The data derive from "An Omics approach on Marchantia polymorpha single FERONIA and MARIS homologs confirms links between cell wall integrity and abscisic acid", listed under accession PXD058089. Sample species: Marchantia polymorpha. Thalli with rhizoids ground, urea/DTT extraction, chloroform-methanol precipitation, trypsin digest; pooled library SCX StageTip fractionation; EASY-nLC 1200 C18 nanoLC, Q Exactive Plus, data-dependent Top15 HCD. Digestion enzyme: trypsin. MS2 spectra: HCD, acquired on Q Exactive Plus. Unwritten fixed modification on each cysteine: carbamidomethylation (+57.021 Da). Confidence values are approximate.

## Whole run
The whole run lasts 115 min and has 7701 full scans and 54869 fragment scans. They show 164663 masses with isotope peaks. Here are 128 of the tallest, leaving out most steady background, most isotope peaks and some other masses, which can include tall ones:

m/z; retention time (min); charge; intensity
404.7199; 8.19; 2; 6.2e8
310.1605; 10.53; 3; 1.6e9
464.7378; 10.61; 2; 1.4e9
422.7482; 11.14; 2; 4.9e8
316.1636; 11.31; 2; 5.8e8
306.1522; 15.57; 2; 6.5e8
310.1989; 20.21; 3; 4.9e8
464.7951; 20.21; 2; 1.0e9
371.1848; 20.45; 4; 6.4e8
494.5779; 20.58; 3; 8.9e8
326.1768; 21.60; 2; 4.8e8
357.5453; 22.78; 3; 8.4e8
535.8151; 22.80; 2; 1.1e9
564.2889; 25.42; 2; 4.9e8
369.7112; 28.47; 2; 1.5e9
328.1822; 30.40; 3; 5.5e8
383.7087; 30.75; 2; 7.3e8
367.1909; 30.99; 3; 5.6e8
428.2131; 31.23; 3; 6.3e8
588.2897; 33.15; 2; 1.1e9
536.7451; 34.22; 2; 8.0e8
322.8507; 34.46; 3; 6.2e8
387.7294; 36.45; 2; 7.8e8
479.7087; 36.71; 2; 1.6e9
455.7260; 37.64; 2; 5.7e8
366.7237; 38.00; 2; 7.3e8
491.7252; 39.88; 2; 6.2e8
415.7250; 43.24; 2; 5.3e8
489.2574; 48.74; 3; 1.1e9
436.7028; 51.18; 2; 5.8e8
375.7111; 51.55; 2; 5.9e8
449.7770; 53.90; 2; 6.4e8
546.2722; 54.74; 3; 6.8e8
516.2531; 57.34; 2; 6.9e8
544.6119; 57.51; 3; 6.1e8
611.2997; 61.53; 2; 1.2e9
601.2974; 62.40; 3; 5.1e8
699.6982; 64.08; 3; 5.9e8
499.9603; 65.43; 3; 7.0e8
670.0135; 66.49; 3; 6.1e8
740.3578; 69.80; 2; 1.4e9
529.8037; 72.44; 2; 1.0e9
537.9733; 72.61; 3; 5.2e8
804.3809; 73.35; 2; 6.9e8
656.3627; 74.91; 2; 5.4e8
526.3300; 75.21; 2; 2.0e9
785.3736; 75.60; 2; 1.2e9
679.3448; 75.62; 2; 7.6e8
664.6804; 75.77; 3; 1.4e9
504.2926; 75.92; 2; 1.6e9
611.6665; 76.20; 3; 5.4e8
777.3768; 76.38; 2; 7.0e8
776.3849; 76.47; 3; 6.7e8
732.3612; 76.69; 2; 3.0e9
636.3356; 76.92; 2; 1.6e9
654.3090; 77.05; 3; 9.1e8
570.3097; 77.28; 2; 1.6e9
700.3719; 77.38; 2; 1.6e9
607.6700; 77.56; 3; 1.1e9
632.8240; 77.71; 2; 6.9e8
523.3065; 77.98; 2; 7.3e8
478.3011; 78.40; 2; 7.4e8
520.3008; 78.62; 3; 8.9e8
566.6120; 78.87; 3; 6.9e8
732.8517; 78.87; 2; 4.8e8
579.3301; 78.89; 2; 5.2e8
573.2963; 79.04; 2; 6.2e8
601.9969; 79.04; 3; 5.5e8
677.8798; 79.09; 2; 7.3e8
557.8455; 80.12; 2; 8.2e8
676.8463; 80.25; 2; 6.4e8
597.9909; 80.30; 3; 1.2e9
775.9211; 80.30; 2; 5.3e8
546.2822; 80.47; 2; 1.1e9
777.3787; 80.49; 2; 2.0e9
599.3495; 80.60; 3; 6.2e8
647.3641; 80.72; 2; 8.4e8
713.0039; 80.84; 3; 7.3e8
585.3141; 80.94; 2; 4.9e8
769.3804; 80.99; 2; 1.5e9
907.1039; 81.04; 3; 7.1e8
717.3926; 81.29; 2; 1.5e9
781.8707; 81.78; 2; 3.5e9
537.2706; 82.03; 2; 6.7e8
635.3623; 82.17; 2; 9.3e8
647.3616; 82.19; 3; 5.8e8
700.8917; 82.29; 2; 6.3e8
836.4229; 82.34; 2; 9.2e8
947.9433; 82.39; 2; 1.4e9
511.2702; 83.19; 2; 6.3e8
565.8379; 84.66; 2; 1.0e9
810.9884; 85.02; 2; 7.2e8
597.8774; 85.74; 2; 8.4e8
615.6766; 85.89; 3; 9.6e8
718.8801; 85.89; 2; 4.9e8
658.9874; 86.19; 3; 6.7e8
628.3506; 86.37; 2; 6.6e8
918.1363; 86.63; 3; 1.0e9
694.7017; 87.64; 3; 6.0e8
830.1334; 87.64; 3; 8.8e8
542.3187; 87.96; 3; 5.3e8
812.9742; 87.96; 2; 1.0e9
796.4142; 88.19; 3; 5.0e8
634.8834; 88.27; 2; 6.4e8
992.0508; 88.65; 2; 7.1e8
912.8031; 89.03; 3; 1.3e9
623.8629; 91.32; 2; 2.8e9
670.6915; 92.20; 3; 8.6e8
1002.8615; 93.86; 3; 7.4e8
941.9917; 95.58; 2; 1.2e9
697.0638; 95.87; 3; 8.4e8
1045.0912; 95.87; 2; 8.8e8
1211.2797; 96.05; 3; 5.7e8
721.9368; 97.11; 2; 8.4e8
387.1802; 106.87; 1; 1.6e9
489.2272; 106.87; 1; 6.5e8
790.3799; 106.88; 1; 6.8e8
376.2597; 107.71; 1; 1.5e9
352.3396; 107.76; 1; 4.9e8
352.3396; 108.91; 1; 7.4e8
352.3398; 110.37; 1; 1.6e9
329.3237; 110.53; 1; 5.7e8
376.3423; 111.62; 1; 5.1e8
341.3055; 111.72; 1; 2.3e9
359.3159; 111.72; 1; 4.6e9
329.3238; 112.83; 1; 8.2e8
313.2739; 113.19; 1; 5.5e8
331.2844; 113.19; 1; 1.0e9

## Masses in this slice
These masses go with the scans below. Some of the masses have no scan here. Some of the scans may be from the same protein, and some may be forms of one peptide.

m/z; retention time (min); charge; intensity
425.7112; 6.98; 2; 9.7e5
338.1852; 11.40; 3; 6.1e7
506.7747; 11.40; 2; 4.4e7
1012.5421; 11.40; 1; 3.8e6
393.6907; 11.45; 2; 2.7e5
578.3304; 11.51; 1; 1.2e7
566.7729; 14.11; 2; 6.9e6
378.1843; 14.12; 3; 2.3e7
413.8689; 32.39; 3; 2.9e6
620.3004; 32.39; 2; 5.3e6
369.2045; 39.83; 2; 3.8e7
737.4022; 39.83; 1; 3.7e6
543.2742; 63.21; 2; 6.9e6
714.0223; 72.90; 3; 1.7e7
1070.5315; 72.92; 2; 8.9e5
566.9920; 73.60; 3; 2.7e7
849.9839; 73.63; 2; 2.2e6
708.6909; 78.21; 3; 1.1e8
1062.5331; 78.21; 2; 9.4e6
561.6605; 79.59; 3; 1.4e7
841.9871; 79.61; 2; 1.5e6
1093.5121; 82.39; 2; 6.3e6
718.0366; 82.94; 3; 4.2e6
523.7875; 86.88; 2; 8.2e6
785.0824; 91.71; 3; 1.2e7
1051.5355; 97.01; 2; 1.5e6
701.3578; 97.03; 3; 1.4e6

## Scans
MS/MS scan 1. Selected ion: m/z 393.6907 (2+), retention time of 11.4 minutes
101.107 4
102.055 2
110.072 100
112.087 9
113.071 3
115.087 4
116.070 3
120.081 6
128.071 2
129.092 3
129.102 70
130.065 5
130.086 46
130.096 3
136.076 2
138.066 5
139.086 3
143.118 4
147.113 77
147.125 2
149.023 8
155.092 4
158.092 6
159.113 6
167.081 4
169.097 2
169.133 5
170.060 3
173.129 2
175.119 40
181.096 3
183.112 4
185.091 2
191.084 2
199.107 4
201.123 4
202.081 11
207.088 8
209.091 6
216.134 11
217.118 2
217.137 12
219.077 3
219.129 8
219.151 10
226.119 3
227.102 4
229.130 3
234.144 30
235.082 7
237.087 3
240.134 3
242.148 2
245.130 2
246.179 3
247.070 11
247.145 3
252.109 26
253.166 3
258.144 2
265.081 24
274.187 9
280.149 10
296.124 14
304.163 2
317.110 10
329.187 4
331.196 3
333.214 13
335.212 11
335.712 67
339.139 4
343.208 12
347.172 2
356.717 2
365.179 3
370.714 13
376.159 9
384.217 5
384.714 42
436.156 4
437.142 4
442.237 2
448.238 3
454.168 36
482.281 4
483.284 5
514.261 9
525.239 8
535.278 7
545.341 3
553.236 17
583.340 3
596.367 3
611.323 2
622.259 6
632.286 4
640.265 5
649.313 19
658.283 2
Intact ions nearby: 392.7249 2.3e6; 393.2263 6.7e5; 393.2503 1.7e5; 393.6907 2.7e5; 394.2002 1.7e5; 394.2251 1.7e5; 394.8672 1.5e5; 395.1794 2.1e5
Assignments: y1 +K at 147.113; y2 +S at 234.144; y3 +V at 333.214; y4 +D at 448.238; y5 +S at 535.278; y6 +N at 649.313; b2 +HN at 252.109; b3 +S at 339.139; b4 +D at 454.168; b5 +V at 553.236; b6 +S at 640.265; y1-H2O at 129.102; y1-NH3 at 130.086; y2-H2O at 216.134; y2-NH3 at 217.118; y6-NH3 at 632.286; b2-NH3 at 235.082; b4-H2O at 436.156; b4-NH3 at 437.142; b4-NH3++ at 219.077; b6-H2O at 622.259; a5 at 525.239; NS internal at 202.081; NSD internal at 317.110; imm(K) at 101.107; imm(H) at 110.072
Possible peptides:
  HNSDVSK	0.99
From: Alpha-1,4 glucan phosphorylase (AXG93_4145s1050, A0A176WM91)

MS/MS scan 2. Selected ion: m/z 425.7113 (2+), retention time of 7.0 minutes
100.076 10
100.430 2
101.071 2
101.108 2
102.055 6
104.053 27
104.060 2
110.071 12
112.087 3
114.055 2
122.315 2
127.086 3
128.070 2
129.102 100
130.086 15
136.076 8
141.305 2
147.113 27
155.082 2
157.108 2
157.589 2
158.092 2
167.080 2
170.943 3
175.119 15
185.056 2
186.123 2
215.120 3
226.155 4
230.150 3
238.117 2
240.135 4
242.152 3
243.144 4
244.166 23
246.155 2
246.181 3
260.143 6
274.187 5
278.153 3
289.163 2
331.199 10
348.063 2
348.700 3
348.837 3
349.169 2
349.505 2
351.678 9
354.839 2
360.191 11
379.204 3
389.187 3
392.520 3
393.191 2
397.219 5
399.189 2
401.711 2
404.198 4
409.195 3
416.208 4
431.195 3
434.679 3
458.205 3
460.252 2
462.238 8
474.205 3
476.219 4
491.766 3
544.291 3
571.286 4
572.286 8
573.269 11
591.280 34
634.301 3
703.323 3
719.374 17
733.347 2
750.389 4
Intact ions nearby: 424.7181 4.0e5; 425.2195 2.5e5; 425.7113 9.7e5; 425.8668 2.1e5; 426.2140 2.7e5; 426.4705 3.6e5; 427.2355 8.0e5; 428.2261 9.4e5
Assignments: y1 +K at 147.113; y2 +P at 244.166; y3 +S at 331.199; y4 +M at 462.238; y5 +E at 591.280; y6 +K at 719.374; y6++ at 360.191; b2 +MK at 260.143; b3 +E at 389.187; y1-H2O at 129.102; y1-NH3 at 130.086; y2-H2O at 226.155; y5-H2O at 573.269; y6-NH3++ at 351.678; KEMS internal at 476.219; imm(K) at 101.108; imm(E) at 102.055; imm(M) at 104.053
Possible peptides:
  MKEMSPK	0.99
From: Alpha-1,4 glucan phosphorylase (AXG93_4145s1050, A0A176WM91)

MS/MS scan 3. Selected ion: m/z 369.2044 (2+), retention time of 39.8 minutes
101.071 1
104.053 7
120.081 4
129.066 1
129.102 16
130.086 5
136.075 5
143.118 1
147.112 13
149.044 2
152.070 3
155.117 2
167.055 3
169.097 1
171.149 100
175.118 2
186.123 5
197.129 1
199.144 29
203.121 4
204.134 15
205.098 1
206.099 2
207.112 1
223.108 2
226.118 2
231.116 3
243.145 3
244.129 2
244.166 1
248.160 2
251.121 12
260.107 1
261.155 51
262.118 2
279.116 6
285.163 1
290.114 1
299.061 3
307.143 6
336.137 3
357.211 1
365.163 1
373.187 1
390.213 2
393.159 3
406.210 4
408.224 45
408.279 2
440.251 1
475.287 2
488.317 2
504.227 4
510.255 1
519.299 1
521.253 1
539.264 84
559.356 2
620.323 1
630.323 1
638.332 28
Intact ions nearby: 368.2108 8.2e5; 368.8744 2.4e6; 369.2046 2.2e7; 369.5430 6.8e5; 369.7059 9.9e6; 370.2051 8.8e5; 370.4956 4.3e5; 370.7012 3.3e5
Assignments: y1 +K at 147.112; y2 +G at 204.134; y3 +G at 261.155; y4 +F at 408.224; y5 +M at 539.264; y6 +V at 638.332; b2 +VV at 199.144; y1-H2O at 129.102; y1-NH3 at 130.086; y2-H2O at 186.123; y3-H2O at 243.145; y3-NH3 at 244.129; y4-H2O at 390.213; a2 at 171.149; VM-CO internal at 203.121; FG internal at 205.098; VM internal at 231.116; MF-CO internal at 251.121; FGG internal at 262.118; MF internal at 279.116; MFG internal at 336.137; MFGG internal at 393.159; imm(M) at 104.053; imm(F) at 120.081
Possible peptides:
  VVMFGGK	0.99
From: Alpha-1,4 glucan phosphorylase (AXG93_4145s1050, A0A176WM91)

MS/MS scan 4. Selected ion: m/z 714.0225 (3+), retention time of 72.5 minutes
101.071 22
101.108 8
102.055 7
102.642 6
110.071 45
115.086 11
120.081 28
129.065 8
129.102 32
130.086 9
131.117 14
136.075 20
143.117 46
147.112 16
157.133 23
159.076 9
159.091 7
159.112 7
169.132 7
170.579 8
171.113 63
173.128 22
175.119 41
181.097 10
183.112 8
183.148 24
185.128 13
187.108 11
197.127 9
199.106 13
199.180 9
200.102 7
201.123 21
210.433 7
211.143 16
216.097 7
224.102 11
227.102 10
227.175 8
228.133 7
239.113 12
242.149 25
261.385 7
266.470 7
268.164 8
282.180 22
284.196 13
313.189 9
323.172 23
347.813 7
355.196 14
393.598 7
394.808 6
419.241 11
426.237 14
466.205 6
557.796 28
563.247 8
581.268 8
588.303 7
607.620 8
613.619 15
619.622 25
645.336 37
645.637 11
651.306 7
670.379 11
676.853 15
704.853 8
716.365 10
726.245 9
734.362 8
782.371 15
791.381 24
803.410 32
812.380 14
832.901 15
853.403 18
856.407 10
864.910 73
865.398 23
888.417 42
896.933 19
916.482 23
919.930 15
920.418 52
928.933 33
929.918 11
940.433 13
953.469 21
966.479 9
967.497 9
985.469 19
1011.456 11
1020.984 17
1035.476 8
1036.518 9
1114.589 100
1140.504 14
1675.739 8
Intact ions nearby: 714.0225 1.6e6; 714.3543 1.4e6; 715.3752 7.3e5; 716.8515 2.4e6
Assignments: y1 +R at 175.119; y3 +LM at 419.241; y5 +PE at 645.336; y5++ at 323.172; y6 +A at 716.365; y7 +S at 803.410; y8 +L at 916.482; y10 +PT at 1114.589; y10++ at 557.796; y12++ +TH at 676.853; y13++ +D at 734.362; y14++ +N at 791.381; y15++ +M[+15.9949] at 864.910; y16++ +Q at 928.933; y16+++ at 619.622; y17++ +I at 985.469; y18++ +A at 1020.984; b2 +VA at 171.113; b3 +I at 284.196; y14-H2O++ at 782.371; y15-CH4SO++ at 832.901; y16-CH4SO++ at 896.933; y16-H2O++ at 919.930; y16-NH3++ at 920.418; y17-CH4SO++ at 953.469; a2 at 143.117; AI-CO internal at 157.133; SA internal at 159.076; LS-CO internal at 173.128; PT-H2O internal at 181.097; LS-H2O internal at 183.112; AI internal at 185.128; PT internal at 199.106; LS internal at 201.123; PE internal at 227.102; TH internal at 239.113; IQ internal at 242.149; imm(Q) at 101.071; imm(E) at 102.055; imm(H) at 110.071
Possible peptides:
  VAIQM[+15.9949]NDTHPTLSAPELMR	0.99
From: Alpha-1,4 glucan phosphorylase (AXG93_4145s1050, A0A176WM91)

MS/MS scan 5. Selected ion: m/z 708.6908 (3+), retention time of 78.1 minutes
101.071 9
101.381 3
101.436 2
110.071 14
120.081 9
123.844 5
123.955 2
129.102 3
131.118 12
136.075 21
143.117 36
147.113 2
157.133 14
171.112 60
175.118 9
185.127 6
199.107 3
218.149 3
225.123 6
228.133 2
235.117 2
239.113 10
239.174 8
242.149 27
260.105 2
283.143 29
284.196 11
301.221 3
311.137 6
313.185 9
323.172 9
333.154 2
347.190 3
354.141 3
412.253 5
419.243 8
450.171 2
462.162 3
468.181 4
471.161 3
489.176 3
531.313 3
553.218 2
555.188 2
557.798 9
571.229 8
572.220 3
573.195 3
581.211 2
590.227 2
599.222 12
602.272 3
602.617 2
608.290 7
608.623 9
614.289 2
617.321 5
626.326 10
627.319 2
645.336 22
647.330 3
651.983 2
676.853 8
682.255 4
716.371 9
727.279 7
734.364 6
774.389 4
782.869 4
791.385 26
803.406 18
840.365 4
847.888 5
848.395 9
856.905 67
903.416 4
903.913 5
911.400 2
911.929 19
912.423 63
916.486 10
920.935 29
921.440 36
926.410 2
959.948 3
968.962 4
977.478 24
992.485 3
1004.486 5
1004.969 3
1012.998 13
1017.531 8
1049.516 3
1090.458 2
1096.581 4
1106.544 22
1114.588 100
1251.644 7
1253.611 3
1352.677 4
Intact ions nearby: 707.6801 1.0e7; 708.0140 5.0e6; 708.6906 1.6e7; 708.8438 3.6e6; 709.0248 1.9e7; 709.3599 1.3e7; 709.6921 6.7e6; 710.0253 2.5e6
Compared with scan 4, this peptide measures about 16.00 Da lighter. Recurring here: scan 4's y6, y7, y8, y10, y10++, y12++, y13++ and y14++. Shifted by that mass, divided by the ion's charge: scan 4's y15++ to 856.905, y16++ to 920.935, y16+++ to 614.289, y17++ to 977.478, y18++ to 1012.998.
Assignments: y1 +R at 175.118; y3 +LM at 419.243; y5 +PE at 645.336; y5++ at 323.172; y6 +A at 716.371; y7 +S at 803.406; y8 +L at 916.486; y9 +T at 1017.531; y10 +P at 1114.588; y10++ at 557.798; y11 +H at 1251.644; y11++ at 626.326; y12++ +T at 676.853; y13++ +D at 734.364; y14++ +N at 791.385; y15++ +M at 856.905; y16++ +Q at 920.935; y16+++ at 614.289; y17++ +I at 977.478; y17+++ at 651.983; y18++ +A at 1012.998; b2 +VA at 171.112; b3 +I at 284.196; b4 +Q at 412.253; y5-H2O at 627.319; y10-H2O at 1096.581; y11-H2O++ at 617.321; y14-NH3++ at 782.869; y15-NH3++ at 848.395; y16-H2O++ at 911.929; y16-NH3++ at 912.423; y17-NH3++ at 968.962; y18-NH3++ at 1004.486; a2 at 143.117; AI-CO internal at 157.133; AI internal at 185.127; PT internal at 199.107; HP internal at 235.117; TH internal at 239.113; IQ internal at 242.149; QM internal at 260.105; AIQ internal at 313.185; DTH internal at 354.141; MNDT internal at 462.162; NDTH internal at 468.181; QMND internal at 489.176; imm(Q) at 101.071; imm(H) at 110.071; y16++ 13C at 921.440
Possible peptides:
  VAIQMNDTHPTLSAPELMR	0.99
From: Alpha-1,4 glucan phosphorylase (AXG93_4145s1050, A0A176WM91)
Probable second peptide in the scan: YFGGAFQDAIEAK (2+, m/z 708.84): y1 at 147.113; y2 at 218.149; b2 at 311.137; y3 at 347.190; y5 at 531.313; y10 at 1049.516; y11 at 1106.544; y12 at 1253.611

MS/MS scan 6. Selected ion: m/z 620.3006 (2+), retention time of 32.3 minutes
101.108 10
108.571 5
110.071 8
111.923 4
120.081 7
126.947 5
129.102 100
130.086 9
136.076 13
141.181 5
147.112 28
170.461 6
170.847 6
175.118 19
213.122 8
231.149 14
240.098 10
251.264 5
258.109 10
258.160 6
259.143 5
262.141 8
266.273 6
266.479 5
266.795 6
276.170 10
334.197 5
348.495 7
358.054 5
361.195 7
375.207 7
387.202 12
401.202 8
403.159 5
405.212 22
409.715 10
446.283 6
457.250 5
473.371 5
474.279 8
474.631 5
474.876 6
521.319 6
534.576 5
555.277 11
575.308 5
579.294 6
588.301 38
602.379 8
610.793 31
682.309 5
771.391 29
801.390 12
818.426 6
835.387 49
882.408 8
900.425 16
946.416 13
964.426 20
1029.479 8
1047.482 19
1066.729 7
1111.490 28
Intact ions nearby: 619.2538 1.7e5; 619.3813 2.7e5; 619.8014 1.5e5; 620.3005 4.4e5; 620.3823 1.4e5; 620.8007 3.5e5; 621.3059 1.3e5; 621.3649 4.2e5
Assignments: y1 +K at 147.112; y2 +D at 262.141; y7 at 835.387; y8 +E at 964.426; y9 +F at 1111.490; b2 +KF at 276.170; b3 +E at 405.212; y1-H2O at 129.102; y1-NH3 at 130.086; y7-CH4SO at 771.391; y8-CH4SO at 900.425; y8-H2O at 946.416; b2-H2O at 258.160; b2-NH3 at 259.143; b3-H2O at 387.202; a1 at 101.108; precursor-CH4SO++ at 588.301; imm(F) at 120.081
Possible peptides:
  KFEPSEM[+15.9949]IDK	0.99
From: Alpha-1,4 glucan phosphorylase (AXG93_4145s1050, A0A176WM91)

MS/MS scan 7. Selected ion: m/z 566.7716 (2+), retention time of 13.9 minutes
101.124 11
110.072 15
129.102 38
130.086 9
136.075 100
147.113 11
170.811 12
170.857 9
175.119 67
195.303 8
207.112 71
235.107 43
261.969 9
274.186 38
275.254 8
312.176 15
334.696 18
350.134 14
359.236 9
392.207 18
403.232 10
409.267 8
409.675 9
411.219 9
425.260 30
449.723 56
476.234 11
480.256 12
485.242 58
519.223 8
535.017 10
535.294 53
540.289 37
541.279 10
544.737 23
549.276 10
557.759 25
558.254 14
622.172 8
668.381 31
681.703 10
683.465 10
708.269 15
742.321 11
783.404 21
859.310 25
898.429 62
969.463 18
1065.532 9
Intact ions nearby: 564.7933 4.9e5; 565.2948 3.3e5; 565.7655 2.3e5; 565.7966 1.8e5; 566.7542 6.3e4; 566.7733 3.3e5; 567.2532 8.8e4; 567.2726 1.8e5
Assignments: y1 +R at 175.119; y2 +H at 312.176; y3 +L at 425.260; y4 +D at 540.289; y5 +K at 668.381; y5++ at 334.696; y6 +D at 783.404; y6++ at 392.207; y7 +D at 898.429; y7++ at 449.723; y8 +A at 969.463; y8++ at 485.242; b2 +YA at 235.107; b3 +D at 350.134; y8-H2O++ at 476.234; a2 at 207.112; precursor-H2O++ at 557.759; precursor-NH3++ at 558.254; imm(H) at 110.072; imm(Y) at 136.075
Possible peptides:
  YADDKDLHR	0.99
From: Alpha-1,4 glucan phosphorylase (AXG93_4145s1050, A0A176WM91)

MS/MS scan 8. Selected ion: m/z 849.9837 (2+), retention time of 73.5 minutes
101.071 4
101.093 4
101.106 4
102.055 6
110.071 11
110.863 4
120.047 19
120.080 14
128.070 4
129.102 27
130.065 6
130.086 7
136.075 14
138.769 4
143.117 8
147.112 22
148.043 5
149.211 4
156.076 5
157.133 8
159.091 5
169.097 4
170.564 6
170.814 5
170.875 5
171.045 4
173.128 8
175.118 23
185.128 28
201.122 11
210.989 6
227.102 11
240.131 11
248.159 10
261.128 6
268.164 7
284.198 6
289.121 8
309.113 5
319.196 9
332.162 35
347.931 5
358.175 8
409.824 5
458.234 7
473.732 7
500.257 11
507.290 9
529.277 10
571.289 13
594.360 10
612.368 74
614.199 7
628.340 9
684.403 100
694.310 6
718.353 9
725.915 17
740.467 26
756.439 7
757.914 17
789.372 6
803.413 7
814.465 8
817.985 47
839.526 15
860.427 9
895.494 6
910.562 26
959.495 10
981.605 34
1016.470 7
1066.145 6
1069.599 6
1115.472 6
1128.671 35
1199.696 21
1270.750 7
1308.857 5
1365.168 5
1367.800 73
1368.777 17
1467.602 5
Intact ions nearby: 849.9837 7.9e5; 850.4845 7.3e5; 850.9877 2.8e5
Assignments: y1 +K at 147.112; y2 +T at 248.159; y3 +A at 319.196; y6 +PPV at 612.368; y7 +K at 740.467; y8 +V at 839.526; y9 +A at 910.562; y10 +A at 981.605; y11 +F at 1128.671; y12 +A at 1199.696; y13 +A at 1270.750; y14 +P at 1367.800; y14++ at 684.403; y15++ +M[+15.9949] at 757.914; y16++ +L at 814.465; b2 +AL at 185.128; b3 +M[+15.9949] at 332.162; b5 +PA at 500.257; b6 +A at 571.289; b7 +F at 718.353; b9 +AA at 860.427; b10 +V at 959.495; y1-H2O at 129.102; y1-NH3 at 130.086; y6-H2O at 594.360; y15-CH4SO++ at 725.915; b3-CH4SO at 268.164; b6-CH4SO at 507.290; b10-CH4SO at 895.494; a2 at 157.133; precursor-CH4SO++ at 817.985; PA internal at 169.097; PAA internal at 240.131; LM[+15.9949] internal at 261.128; LM[+15.9949]P internal at 358.175; PAAFA internal at 458.234; PAAFAA internal at 529.277; imm(K) at 101.106; imm(F) at 120.080
Possible peptides:
  ALM[+15.9949]PAAFAAVKPPVATK	0.99
From: Alpha-1,4 glucan phosphorylase (AXG93_4145s1050, A0A176WM91)

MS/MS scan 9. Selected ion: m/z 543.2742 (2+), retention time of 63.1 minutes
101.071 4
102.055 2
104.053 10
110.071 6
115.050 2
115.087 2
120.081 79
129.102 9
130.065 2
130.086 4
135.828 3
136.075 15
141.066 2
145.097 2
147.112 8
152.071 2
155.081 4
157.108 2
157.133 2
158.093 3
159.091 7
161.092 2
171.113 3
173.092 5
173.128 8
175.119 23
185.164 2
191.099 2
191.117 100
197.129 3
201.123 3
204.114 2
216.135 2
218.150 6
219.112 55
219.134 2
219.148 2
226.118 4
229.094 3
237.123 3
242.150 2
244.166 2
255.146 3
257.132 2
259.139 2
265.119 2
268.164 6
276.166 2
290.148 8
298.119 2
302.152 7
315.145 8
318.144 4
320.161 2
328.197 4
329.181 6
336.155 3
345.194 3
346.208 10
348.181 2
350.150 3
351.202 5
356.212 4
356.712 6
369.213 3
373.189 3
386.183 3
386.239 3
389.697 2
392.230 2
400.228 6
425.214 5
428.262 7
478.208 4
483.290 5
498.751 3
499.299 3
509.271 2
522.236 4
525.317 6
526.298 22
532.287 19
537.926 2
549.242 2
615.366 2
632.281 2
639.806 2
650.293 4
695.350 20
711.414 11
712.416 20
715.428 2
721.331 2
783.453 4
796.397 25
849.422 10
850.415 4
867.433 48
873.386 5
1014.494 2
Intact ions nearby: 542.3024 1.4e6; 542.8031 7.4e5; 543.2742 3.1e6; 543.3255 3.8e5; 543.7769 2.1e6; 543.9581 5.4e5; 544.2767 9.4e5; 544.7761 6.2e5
Assignments: y1 +K at 147.112; y2 +A at 218.150; y3 +Q at 346.208; y4 +W at 532.287; y5 +Y at 695.350; y5++ at 348.181; y6 +T at 796.397; y7 +A at 867.433; y8 +F at 1014.494; b2 +AF at 219.112; b3 +A at 290.148; y1-H2O at 129.102; y1-NH3 at 130.086; y2-NH3 at 201.123; y3-H2O at 328.197; y3-NH3 at 329.181; y6-H2O++ at 389.697; y7-H2O at 849.422; y7-NH3 at 850.415; y7-H2O++ at 425.214; y8-H2O++ at 498.751; b4-H2O at 373.189; a2 at 191.117; AT-CO internal at 145.097; AT-H2O internal at 155.081; AT internal at 173.092; TY-CO internal at 237.123; TY internal at 265.119; WQ internal at 315.145; ATY-H2O internal at 318.144; FAT internal at 320.161; ATY internal at 336.155; YW internal at 350.150; WQA internal at 386.183; YWQ internal at 478.208; ATYW internal at 522.236; YWQA internal at 549.242; imm(Q) at 101.071; imm(F) at 120.081; imm(Y) at 136.075; imm(W) at 159.091
Possible peptides:
  AFATYWQAK	0.99
From: Alpha-1,4 glucan phosphorylase (AXG93_4145s1050, A0A176WM91)

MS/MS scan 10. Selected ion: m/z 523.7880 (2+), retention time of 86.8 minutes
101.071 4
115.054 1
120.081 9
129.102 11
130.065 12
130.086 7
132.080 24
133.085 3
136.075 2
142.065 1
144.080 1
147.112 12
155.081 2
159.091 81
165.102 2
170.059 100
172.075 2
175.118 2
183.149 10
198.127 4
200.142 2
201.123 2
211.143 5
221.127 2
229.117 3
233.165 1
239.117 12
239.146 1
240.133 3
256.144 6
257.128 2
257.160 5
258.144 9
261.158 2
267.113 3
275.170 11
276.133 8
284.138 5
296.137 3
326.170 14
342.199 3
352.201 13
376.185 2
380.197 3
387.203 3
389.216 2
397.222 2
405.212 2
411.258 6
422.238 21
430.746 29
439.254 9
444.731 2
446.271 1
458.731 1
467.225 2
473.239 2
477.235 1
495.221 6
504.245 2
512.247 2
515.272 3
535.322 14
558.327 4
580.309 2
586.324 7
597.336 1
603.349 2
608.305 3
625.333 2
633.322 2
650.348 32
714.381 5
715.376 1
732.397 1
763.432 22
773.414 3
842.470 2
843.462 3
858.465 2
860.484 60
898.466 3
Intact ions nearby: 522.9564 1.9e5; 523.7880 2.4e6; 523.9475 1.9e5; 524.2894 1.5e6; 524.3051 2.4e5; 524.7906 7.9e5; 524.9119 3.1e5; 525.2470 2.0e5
Assignments: y1 +K at 147.112; y2 +Q at 275.170; y3 +F at 422.238; y4 +I at 535.322; y5 +D at 650.348; y6 +L at 763.432; y7 +P at 860.484; y7++ at 430.746; b2 +WP at 284.138; b3 +L at 397.222; b4 +D at 512.247; b5 +I at 625.333; y1-H2O at 129.102; y1-NH3 at 130.086; y2-H2O at 257.160; y2-NH3 at 258.144; y3-NH3 at 405.212; y5-NH3 at 633.322; y7-H2O at 842.470; y7-NH3 at 843.462; a2 at 256.144; a5 at 597.336; precursor-NH3++ at 515.272; PL-CO internal at 183.149; LD-CO internal at 201.123; PL internal at 211.143; LD internal at 229.117; IF-CO internal at 233.165; IF internal at 261.158; FQ internal at 276.133; PLD internal at 326.170; LDI internal at 342.199; DIF internal at 376.185; IFQ internal at 389.216; PLDI internal at 439.254; DIFQ internal at 504.245; PLDIF internal at 586.324; PLDIFQ internal at 714.381; imm(Q) at 101.071; imm(F) at 120.081; imm(W) at 159.091
Possible peptides:
  WPLDIFQK	0.99
From: Alpha-1,4 glucan phosphorylase (AXG93_4145s1050, A0A176WM91)

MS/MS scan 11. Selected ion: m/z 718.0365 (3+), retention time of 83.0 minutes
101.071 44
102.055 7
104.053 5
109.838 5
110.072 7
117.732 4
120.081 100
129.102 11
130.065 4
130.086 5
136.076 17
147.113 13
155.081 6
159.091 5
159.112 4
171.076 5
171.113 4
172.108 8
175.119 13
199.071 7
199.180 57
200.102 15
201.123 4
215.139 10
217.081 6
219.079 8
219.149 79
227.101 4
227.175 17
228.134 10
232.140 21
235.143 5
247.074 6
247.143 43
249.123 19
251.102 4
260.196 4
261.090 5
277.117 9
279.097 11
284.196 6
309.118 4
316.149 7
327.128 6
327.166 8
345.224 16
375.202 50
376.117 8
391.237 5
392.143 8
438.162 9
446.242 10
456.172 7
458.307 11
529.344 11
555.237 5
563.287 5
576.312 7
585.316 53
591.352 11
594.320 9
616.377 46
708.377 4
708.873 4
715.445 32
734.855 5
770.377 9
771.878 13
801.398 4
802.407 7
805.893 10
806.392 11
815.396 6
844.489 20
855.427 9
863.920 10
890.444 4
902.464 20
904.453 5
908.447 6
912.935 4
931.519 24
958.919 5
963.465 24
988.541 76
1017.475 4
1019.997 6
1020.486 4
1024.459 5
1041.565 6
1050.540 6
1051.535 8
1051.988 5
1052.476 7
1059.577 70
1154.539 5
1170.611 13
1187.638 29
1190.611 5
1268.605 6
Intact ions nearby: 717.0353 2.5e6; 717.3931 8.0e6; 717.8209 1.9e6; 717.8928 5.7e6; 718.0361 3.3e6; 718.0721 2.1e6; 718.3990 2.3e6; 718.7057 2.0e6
Assignments: y1 +K at 147.113; y2 +L at 260.196; y3 +M at 391.237; y5 +GD at 563.287; y8 +PEI at 902.464; y10 +HD at 1154.539; y11 +N at 1268.605; y13++ +TV at 734.855; y14++ +A at 770.377; y15++ +A at 805.893; y16++ +V at 855.427; y17++ +D at 912.935; y18++ +T at 963.465; y19++ +I at 1019.997; b2 +LI at 227.175; y1-H2O at 129.102; y1-NH3 at 130.086; a2 at 199.180; imm(E) at 102.055; imm(M) at 104.053; imm(H) at 110.072; y15++ 13C at 806.392
Possible peptides:
  LITDVAATVNHDPEIGDMLK	0.99
From: Alpha-1,4 glucan phosphorylase (AXG93_4145s1050, A0A176WM91)
Probable second peptide in the scan: FVQAGSEVSALLGR (2+, m/z 717.39): y1 at 175.119; y2 at 232.140; b2 at 247.143; y3 at 345.224; b3 at 375.202; y4 at 458.307; y5 at 529.344; y6 at 616.377; y7 at 715.445; y8 at 844.489; y9 at 931.519; y10 at 988.541; y11 at 1059.577; y12 at 1187.638

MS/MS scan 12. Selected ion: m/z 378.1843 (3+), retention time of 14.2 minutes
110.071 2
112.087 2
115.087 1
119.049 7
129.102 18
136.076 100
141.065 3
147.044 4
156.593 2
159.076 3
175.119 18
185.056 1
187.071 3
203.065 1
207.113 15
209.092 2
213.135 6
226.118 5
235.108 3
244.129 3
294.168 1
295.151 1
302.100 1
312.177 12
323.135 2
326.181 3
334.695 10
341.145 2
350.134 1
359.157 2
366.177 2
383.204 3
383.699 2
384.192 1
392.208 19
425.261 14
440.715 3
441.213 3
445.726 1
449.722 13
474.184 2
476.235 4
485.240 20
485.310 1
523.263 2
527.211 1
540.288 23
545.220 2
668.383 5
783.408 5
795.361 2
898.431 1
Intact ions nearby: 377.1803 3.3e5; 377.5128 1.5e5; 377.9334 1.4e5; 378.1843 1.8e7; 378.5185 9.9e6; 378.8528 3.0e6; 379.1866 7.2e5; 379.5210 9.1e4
Same neutral mass as scan 7, in a different charge state and at about the same time. Recurring here: scan 7's y4, y5, y5++, y6, y6++, y7, y7++ and y8++.
Assignments: y1 +R at 175.119; y2 +H at 312.177; y2++ at 156.593; y3 +L at 425.261; y3++ at 213.135; y4 +D at 540.288; y5 +K at 668.383; y5++ at 334.695; y6 +D at 783.408; y6++ at 392.208; y7 +D at 898.431; y7++ at 449.722; y8++ +A at 485.240; b2 +YA at 235.108; b3 +D at 350.134; y2-H2O at 294.168; y2-NH3 at 295.151; y4-NH3 at 523.263; y5-NH3++ at 326.181; y6-H2O++ at 383.204; y6-NH3++ at 383.699; y7-H2O++ at 440.715; y7-NH3++ at 441.213; y8-H2O++ at 476.235; a2 at 207.113; AD-CO internal at 159.076; AD internal at 187.071; DK internal at 244.129; ADD internal at 302.100; DDK internal at 359.157; DLH internal at 366.177; DDKD internal at 474.184; imm(H) at 110.071; imm(R-NH3) at 112.087; imm(Y) at 136.076
Possible peptides:
  YADDKDLHR	0.99
From: Alpha-1,4 glucan phosphorylase (AXG93_4145s1050, A0A176WM91)

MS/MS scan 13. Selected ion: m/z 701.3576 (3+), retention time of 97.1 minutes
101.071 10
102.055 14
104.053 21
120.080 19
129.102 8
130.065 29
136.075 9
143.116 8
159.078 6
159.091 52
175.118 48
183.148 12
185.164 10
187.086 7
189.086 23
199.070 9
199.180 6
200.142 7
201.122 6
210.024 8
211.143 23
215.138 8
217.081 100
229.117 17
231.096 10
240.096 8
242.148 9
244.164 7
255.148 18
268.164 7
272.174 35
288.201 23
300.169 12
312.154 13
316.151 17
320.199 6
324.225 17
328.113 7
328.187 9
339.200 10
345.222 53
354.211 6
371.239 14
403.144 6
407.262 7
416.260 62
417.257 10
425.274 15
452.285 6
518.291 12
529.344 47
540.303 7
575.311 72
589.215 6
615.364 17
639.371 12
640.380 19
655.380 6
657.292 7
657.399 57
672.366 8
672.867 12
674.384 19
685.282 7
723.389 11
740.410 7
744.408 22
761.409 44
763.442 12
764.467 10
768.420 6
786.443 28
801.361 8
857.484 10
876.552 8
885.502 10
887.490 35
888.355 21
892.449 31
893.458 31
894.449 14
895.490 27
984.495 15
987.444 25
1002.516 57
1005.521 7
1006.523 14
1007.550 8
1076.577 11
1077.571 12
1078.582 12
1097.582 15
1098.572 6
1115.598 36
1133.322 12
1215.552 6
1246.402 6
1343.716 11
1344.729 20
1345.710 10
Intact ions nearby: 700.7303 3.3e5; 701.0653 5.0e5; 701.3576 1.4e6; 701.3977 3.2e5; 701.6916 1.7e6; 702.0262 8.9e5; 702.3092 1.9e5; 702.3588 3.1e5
Assignments: y1 +R at 175.118; y2 +L at 288.201; y3 +G at 345.222; y4 +A at 416.260; y5 +L at 529.344; y6 +Q at 657.399; y7 +E at 786.443; y8 +T at 887.490; y9 +D at 1002.516; y10 +L at 1115.598; b2 +WL at 300.169; b8 at 987.444; b10 +LD at 1215.552; y6-NH3 at 640.380; y10-H2O at 1097.582; y10-NH3 at 1098.572; a2 at 272.174; LAG internal at 242.148; VLD internal at 328.187; GSEE internal at 403.144; imm(Q) at 101.071; imm(E) at 102.055; imm(W) at 159.091
Possible peptides:
  WLGSEEWVLDTEQLAGLR	0.99
From: Alpha-1,4 glucan phosphorylase (AXG93_4145s1050, A0A176WM91)

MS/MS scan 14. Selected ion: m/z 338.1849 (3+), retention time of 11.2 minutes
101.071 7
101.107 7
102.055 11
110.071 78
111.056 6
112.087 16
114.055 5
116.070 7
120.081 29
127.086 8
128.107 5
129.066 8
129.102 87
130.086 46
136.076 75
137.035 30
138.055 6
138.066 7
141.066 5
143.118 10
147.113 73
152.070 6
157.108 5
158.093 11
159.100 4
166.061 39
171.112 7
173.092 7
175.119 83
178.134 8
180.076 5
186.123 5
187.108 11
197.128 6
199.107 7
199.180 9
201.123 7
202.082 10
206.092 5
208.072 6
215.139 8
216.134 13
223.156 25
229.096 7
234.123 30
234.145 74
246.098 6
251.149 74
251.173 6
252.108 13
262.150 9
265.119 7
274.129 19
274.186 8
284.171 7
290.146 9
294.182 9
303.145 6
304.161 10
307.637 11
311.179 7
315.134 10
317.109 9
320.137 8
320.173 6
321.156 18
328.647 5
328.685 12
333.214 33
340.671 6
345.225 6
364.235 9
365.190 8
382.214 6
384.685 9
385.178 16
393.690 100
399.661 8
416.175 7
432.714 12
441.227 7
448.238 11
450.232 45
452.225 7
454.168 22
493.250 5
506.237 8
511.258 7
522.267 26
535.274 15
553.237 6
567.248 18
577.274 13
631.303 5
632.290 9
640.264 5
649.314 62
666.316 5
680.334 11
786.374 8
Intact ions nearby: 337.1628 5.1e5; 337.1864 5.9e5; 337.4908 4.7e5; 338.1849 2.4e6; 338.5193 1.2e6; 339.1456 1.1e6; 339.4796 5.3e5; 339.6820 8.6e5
Relative to scan 1, the neutral mass is about 226.17 Da heavier. Recurring here: scan 1's y1, y2, y3, y4, y5 and y6. Shifted by that mass: that scan's b4 to 680.334 (b6 here).
Assignments: y1 +K at 147.113; y2 +S at 234.145; y3 +V at 333.214; y4 +D at 448.238; y5 +S at 535.274; y6 +N at 649.314; y7 +H at 786.374; y7++ at 393.690; y8++ +L at 450.232; b3 +ILH at 364.235; b6 +NSD at 680.334; b6++ at 340.671; y1-H2O at 129.102; y1-NH3 at 130.086; y2-H2O at 216.134; y6-H2O at 631.303; y6-NH3 at 632.290; y7-H2O++ at 384.685; y7-NH3++ at 385.178; y8-H2O++ at 441.227; a2 at 199.180; NSD internal at 317.109; LHN internal at 365.190; NSDV internal at 416.175; LHNS internal at 452.225; HNSD internal at 454.168; imm(K) at 101.107; imm(H) at 110.071
Possible peptides:
  ILHNSDVSK	0.99
From: Alpha-1,4 glucan phosphorylase (AXG93_4145s1050, A0A176WM91)

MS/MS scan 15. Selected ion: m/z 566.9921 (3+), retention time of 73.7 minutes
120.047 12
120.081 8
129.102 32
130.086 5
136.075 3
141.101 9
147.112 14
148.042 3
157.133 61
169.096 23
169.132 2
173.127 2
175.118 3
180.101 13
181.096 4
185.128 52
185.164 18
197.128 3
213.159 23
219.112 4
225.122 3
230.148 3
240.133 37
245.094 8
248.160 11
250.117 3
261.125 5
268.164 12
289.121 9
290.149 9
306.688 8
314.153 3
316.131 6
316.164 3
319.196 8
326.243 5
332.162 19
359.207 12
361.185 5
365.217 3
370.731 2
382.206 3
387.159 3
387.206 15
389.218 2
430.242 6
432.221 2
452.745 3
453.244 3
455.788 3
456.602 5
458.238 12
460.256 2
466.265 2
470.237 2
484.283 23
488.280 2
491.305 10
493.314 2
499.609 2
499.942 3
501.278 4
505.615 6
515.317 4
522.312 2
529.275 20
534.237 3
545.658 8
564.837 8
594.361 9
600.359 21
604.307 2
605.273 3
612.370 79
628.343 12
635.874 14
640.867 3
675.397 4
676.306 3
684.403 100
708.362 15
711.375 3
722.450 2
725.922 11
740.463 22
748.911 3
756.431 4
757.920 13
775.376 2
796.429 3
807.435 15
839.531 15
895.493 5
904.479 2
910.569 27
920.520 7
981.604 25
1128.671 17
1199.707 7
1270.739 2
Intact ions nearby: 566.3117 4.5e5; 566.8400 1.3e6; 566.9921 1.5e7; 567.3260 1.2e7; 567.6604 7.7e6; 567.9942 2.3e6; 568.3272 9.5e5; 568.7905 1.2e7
Same neutral mass as scan 8, at another charge and at about the same time. Recurring here: scan 8's y8, y9, y10, y11, y12, y13, y14++ and y15++.
Assignments: y1 +K at 147.112; y2 +T at 248.160; y3 +A at 319.196; y5 +PV at 515.317; y6 +P at 612.370; y6++ at 306.688; y7 +K at 740.463; y7++ at 370.731; y8 +V at 839.531; y9 +A at 910.569; y9++ at 455.788; y10 +A at 981.604; y10++ at 491.305; y11 +F at 1128.671; y11++ at 564.837; y12 +A at 1199.707; y12++ at 600.359; y13 +A at 1270.739; y13++ at 635.874; y14++ +P at 684.403; y14+++ at 456.602; y15++ +M[+15.9949] at 757.920; y15+++ at 505.615; b2 +AL at 185.128; b3 +M[+15.9949] at 332.162; y1-H2O at 129.102; y1-NH3 at 130.086; y2-H2O at 230.148; y6-H2O at 594.361; y7-H2O at 722.450; y14-H2O++ at 675.397; y15-CH4SO++ at 725.922; y15-H2O++ at 748.911; b3-CH4SO at 268.164; b3-H2O at 314.153; b4-CH4SO at 365.217; b9-CH4SO at 796.429; b10-CH4SO at 895.493; a2 at 157.133; precursor-CH4SO+++ at 545.658; PA-CO internal at 141.101; PA internal at 169.096; PV-CO internal at 169.132; PV internal at 197.128; AF internal at 219.112; PAA internal at 240.133; M[+15.9949]P internal at 245.094; LM[+15.9949] internal at 261.125; AAF internal at 290.149; M[+15.9949]PA internal at 316.131; AAFA internal at 361.185; FAAV internal at 389.218; PAAFA internal at 458.238; PPVAT internal at 466.265; PAAFAA internal at 529.275; imm(F) at 120.081
Possible peptides:
  ALM[+15.9949]PAAFAAVKPPVATK	0.99
From: Alpha-1,4 glucan phosphorylase (AXG93_4145s1050, A0A176WM91)

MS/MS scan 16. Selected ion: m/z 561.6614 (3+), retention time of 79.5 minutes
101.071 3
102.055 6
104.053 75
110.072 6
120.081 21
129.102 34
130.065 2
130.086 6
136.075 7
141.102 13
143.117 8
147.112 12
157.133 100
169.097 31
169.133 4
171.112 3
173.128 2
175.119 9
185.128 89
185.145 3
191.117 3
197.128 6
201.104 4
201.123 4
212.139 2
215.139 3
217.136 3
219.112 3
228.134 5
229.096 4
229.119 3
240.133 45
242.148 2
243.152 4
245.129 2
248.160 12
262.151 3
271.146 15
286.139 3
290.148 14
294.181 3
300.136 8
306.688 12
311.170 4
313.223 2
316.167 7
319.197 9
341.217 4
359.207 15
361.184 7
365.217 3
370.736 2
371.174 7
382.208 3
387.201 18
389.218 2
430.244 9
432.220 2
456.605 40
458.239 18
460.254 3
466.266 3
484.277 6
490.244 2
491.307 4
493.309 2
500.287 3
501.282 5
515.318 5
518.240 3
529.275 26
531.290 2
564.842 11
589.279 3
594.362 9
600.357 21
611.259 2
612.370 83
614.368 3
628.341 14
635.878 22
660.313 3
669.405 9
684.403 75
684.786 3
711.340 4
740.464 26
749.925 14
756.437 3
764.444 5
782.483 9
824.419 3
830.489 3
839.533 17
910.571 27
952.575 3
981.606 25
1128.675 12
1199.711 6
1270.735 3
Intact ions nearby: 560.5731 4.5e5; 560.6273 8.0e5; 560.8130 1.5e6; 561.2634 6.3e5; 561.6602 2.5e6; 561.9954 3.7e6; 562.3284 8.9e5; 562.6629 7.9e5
Against scan 8, the neutral mass is about 15.99 Da lighter. The peaks in common include that scan's y6, y7, y8, y9, y10, y11, y12 and y14++. Shifted by that mass, divided by the ion's charge: that scan's b3 to 316.167, y15++ to 749.925.
Assignments: y1 +K at 147.112; y2 +T at 248.160; y3 +A at 319.197; y5 +PV at 515.318; y6 +P at 612.370; y6++ at 306.688; y7 +K at 740.464; y7++ at 370.736; y8 +V at 839.533; y9 +A at 910.571; y10 +A at 981.606; y10++ at 491.307; y11 +F at 1128.675; y11++ at 564.842; y12 +A at 1199.711; y12++ at 600.357; y13++ +A at 635.878; y14++ +P at 684.403; y14+++ at 456.605; y15++ +M at 749.925; y15+++ at 500.287; b2 +AL at 185.128; b3 +M at 316.167; y1-H2O at 129.102; y1-NH3 at 130.086; y4-NH3++ at 201.123; y6-H2O at 594.362; a2 at 157.133; PA-CO internal at 141.102; AV-CO internal at 143.117; PA internal at 169.097; PV-CO internal at 169.133; AV internal at 171.112; AF-CO internal at 191.117; PV internal at 197.128; LM-CO internal at 217.136; AF internal at 219.112; PAA internal at 240.133; AAV internal at 242.148; LM internal at 245.129; AAF internal at 290.148; PPV internal at 294.181; MPA internal at 300.136; AAFA internal at 361.184; PPVA internal at 365.217; MPAA internal at 371.174; PAAF internal at 387.201; FAAV internal at 389.218; PAAFA internal at 458.239; PPVAT internal at 466.266; PAAFAA internal at 529.275; imm(M) at 104.053; imm(F) at 120.081
Possible peptides:
  ALMPAAFAAVKPPVATK	0.99
From: Alpha-1,4 glucan phosphorylase (AXG93_4145s1050, A0A176WM91)

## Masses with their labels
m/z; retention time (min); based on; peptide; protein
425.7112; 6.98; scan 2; MKEMSPK; Alpha-1,4 glucan phosphorylase (A0A176WM91)
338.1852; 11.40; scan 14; ILHNSDVSK; Alpha-1,4 glucan phosphorylase (A0A176WM91)
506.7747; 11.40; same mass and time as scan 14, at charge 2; ILHNSDVSK; Alpha-1,4 glucan phosphorylase (A0A176WM91)
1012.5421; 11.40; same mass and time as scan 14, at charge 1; ILHNSDVSK; Alpha-1,4 glucan phosphorylase (A0A176WM91)
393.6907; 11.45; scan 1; HNSDVSK; Alpha-1,4 glucan phosphorylase (A0A176WM91)
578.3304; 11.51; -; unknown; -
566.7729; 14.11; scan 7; YADDKDLHR; Alpha-1,4 glucan phosphorylase (A0A176WM91)
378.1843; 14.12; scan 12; YADDKDLHR; Alpha-1,4 glucan phosphorylase (A0A176WM91)
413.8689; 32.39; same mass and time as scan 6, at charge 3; KFEPSEM[+15.9949]IDK; Alpha-1,4 glucan phosphorylase (A0A176WM91)
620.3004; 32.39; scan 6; KFEPSEM[+15.9949]IDK; Alpha-1,4 glucan phosphorylase (A0A176WM91)
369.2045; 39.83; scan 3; VVMFGGK; Alpha-1,4 glucan phosphorylase (A0A176WM91)
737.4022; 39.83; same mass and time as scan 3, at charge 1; VVMFGGK; Alpha-1,4 glucan phosphorylase (A0A176WM91)
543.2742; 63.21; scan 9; AFATYWQAK; Alpha-1,4 glucan phosphorylase (A0A176WM91)
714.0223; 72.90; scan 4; VAIQM[+15.9949]NDTHPTLSAPELMR; Alpha-1,4 glucan phosphorylase (A0A176WM91)
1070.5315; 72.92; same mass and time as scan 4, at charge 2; VAIQM[+15.9949]NDTHPTLSAPELMR; Alpha-1,4 glucan phosphorylase (A0A176WM91)
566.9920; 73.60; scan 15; ALM[+15.9949]PAAFAAVKPPVATK; Alpha-1,4 glucan phosphorylase (A0A176WM91)
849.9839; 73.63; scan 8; ALM[+15.9949]PAAFAAVKPPVATK; Alpha-1,4 glucan phosphorylase (A0A176WM91)
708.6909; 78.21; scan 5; VAIQMNDTHPTLSAPELMR; Alpha-1,4 glucan phosphorylase (A0A176WM91)
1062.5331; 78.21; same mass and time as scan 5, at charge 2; VAIQMNDTHPTLSAPELMR; Alpha-1,4 glucan phosphorylase (A0A176WM91)
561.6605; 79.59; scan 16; ALMPAAFAAVKPPVATK; Alpha-1,4 glucan phosphorylase (A0A176WM91)
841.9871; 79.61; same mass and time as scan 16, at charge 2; ALMPAAFAAVKPPVATK; Alpha-1,4 glucan phosphorylase (A0A176WM91)
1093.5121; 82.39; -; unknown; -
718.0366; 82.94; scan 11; LITDVAATVNHDPEIGDMLK; Alpha-1,4 glucan phosphorylase (A0A176WM91)
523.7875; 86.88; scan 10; WPLDIFQK; Alpha-1,4 glucan phosphorylase (A0A176WM91)
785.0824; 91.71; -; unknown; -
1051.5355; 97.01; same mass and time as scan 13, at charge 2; WLGSEEWVLDTEQLAGLR; Alpha-1,4 glucan phosphorylase (A0A176WM91)
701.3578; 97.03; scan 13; WLGSEEWVLDTEQLAGLR; Alpha-1,4 glucan phosphorylase (A0A176WM91)

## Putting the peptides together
- Scans 1, 2, 3, 4, 5, 6, 7, 8, 9, 10, 11, 12, 13, 14, 15 and 16: 12 peptides of Alpha-1,4 glucan phosphorylase (AXG93_4145s1050, A0A176WM91). These scans cover residues 397-415, 451-458, 483-492, 498-506, 510-526, 615-632, 634-642, 700-706, 716-731 and 736-755 of its 948 residues.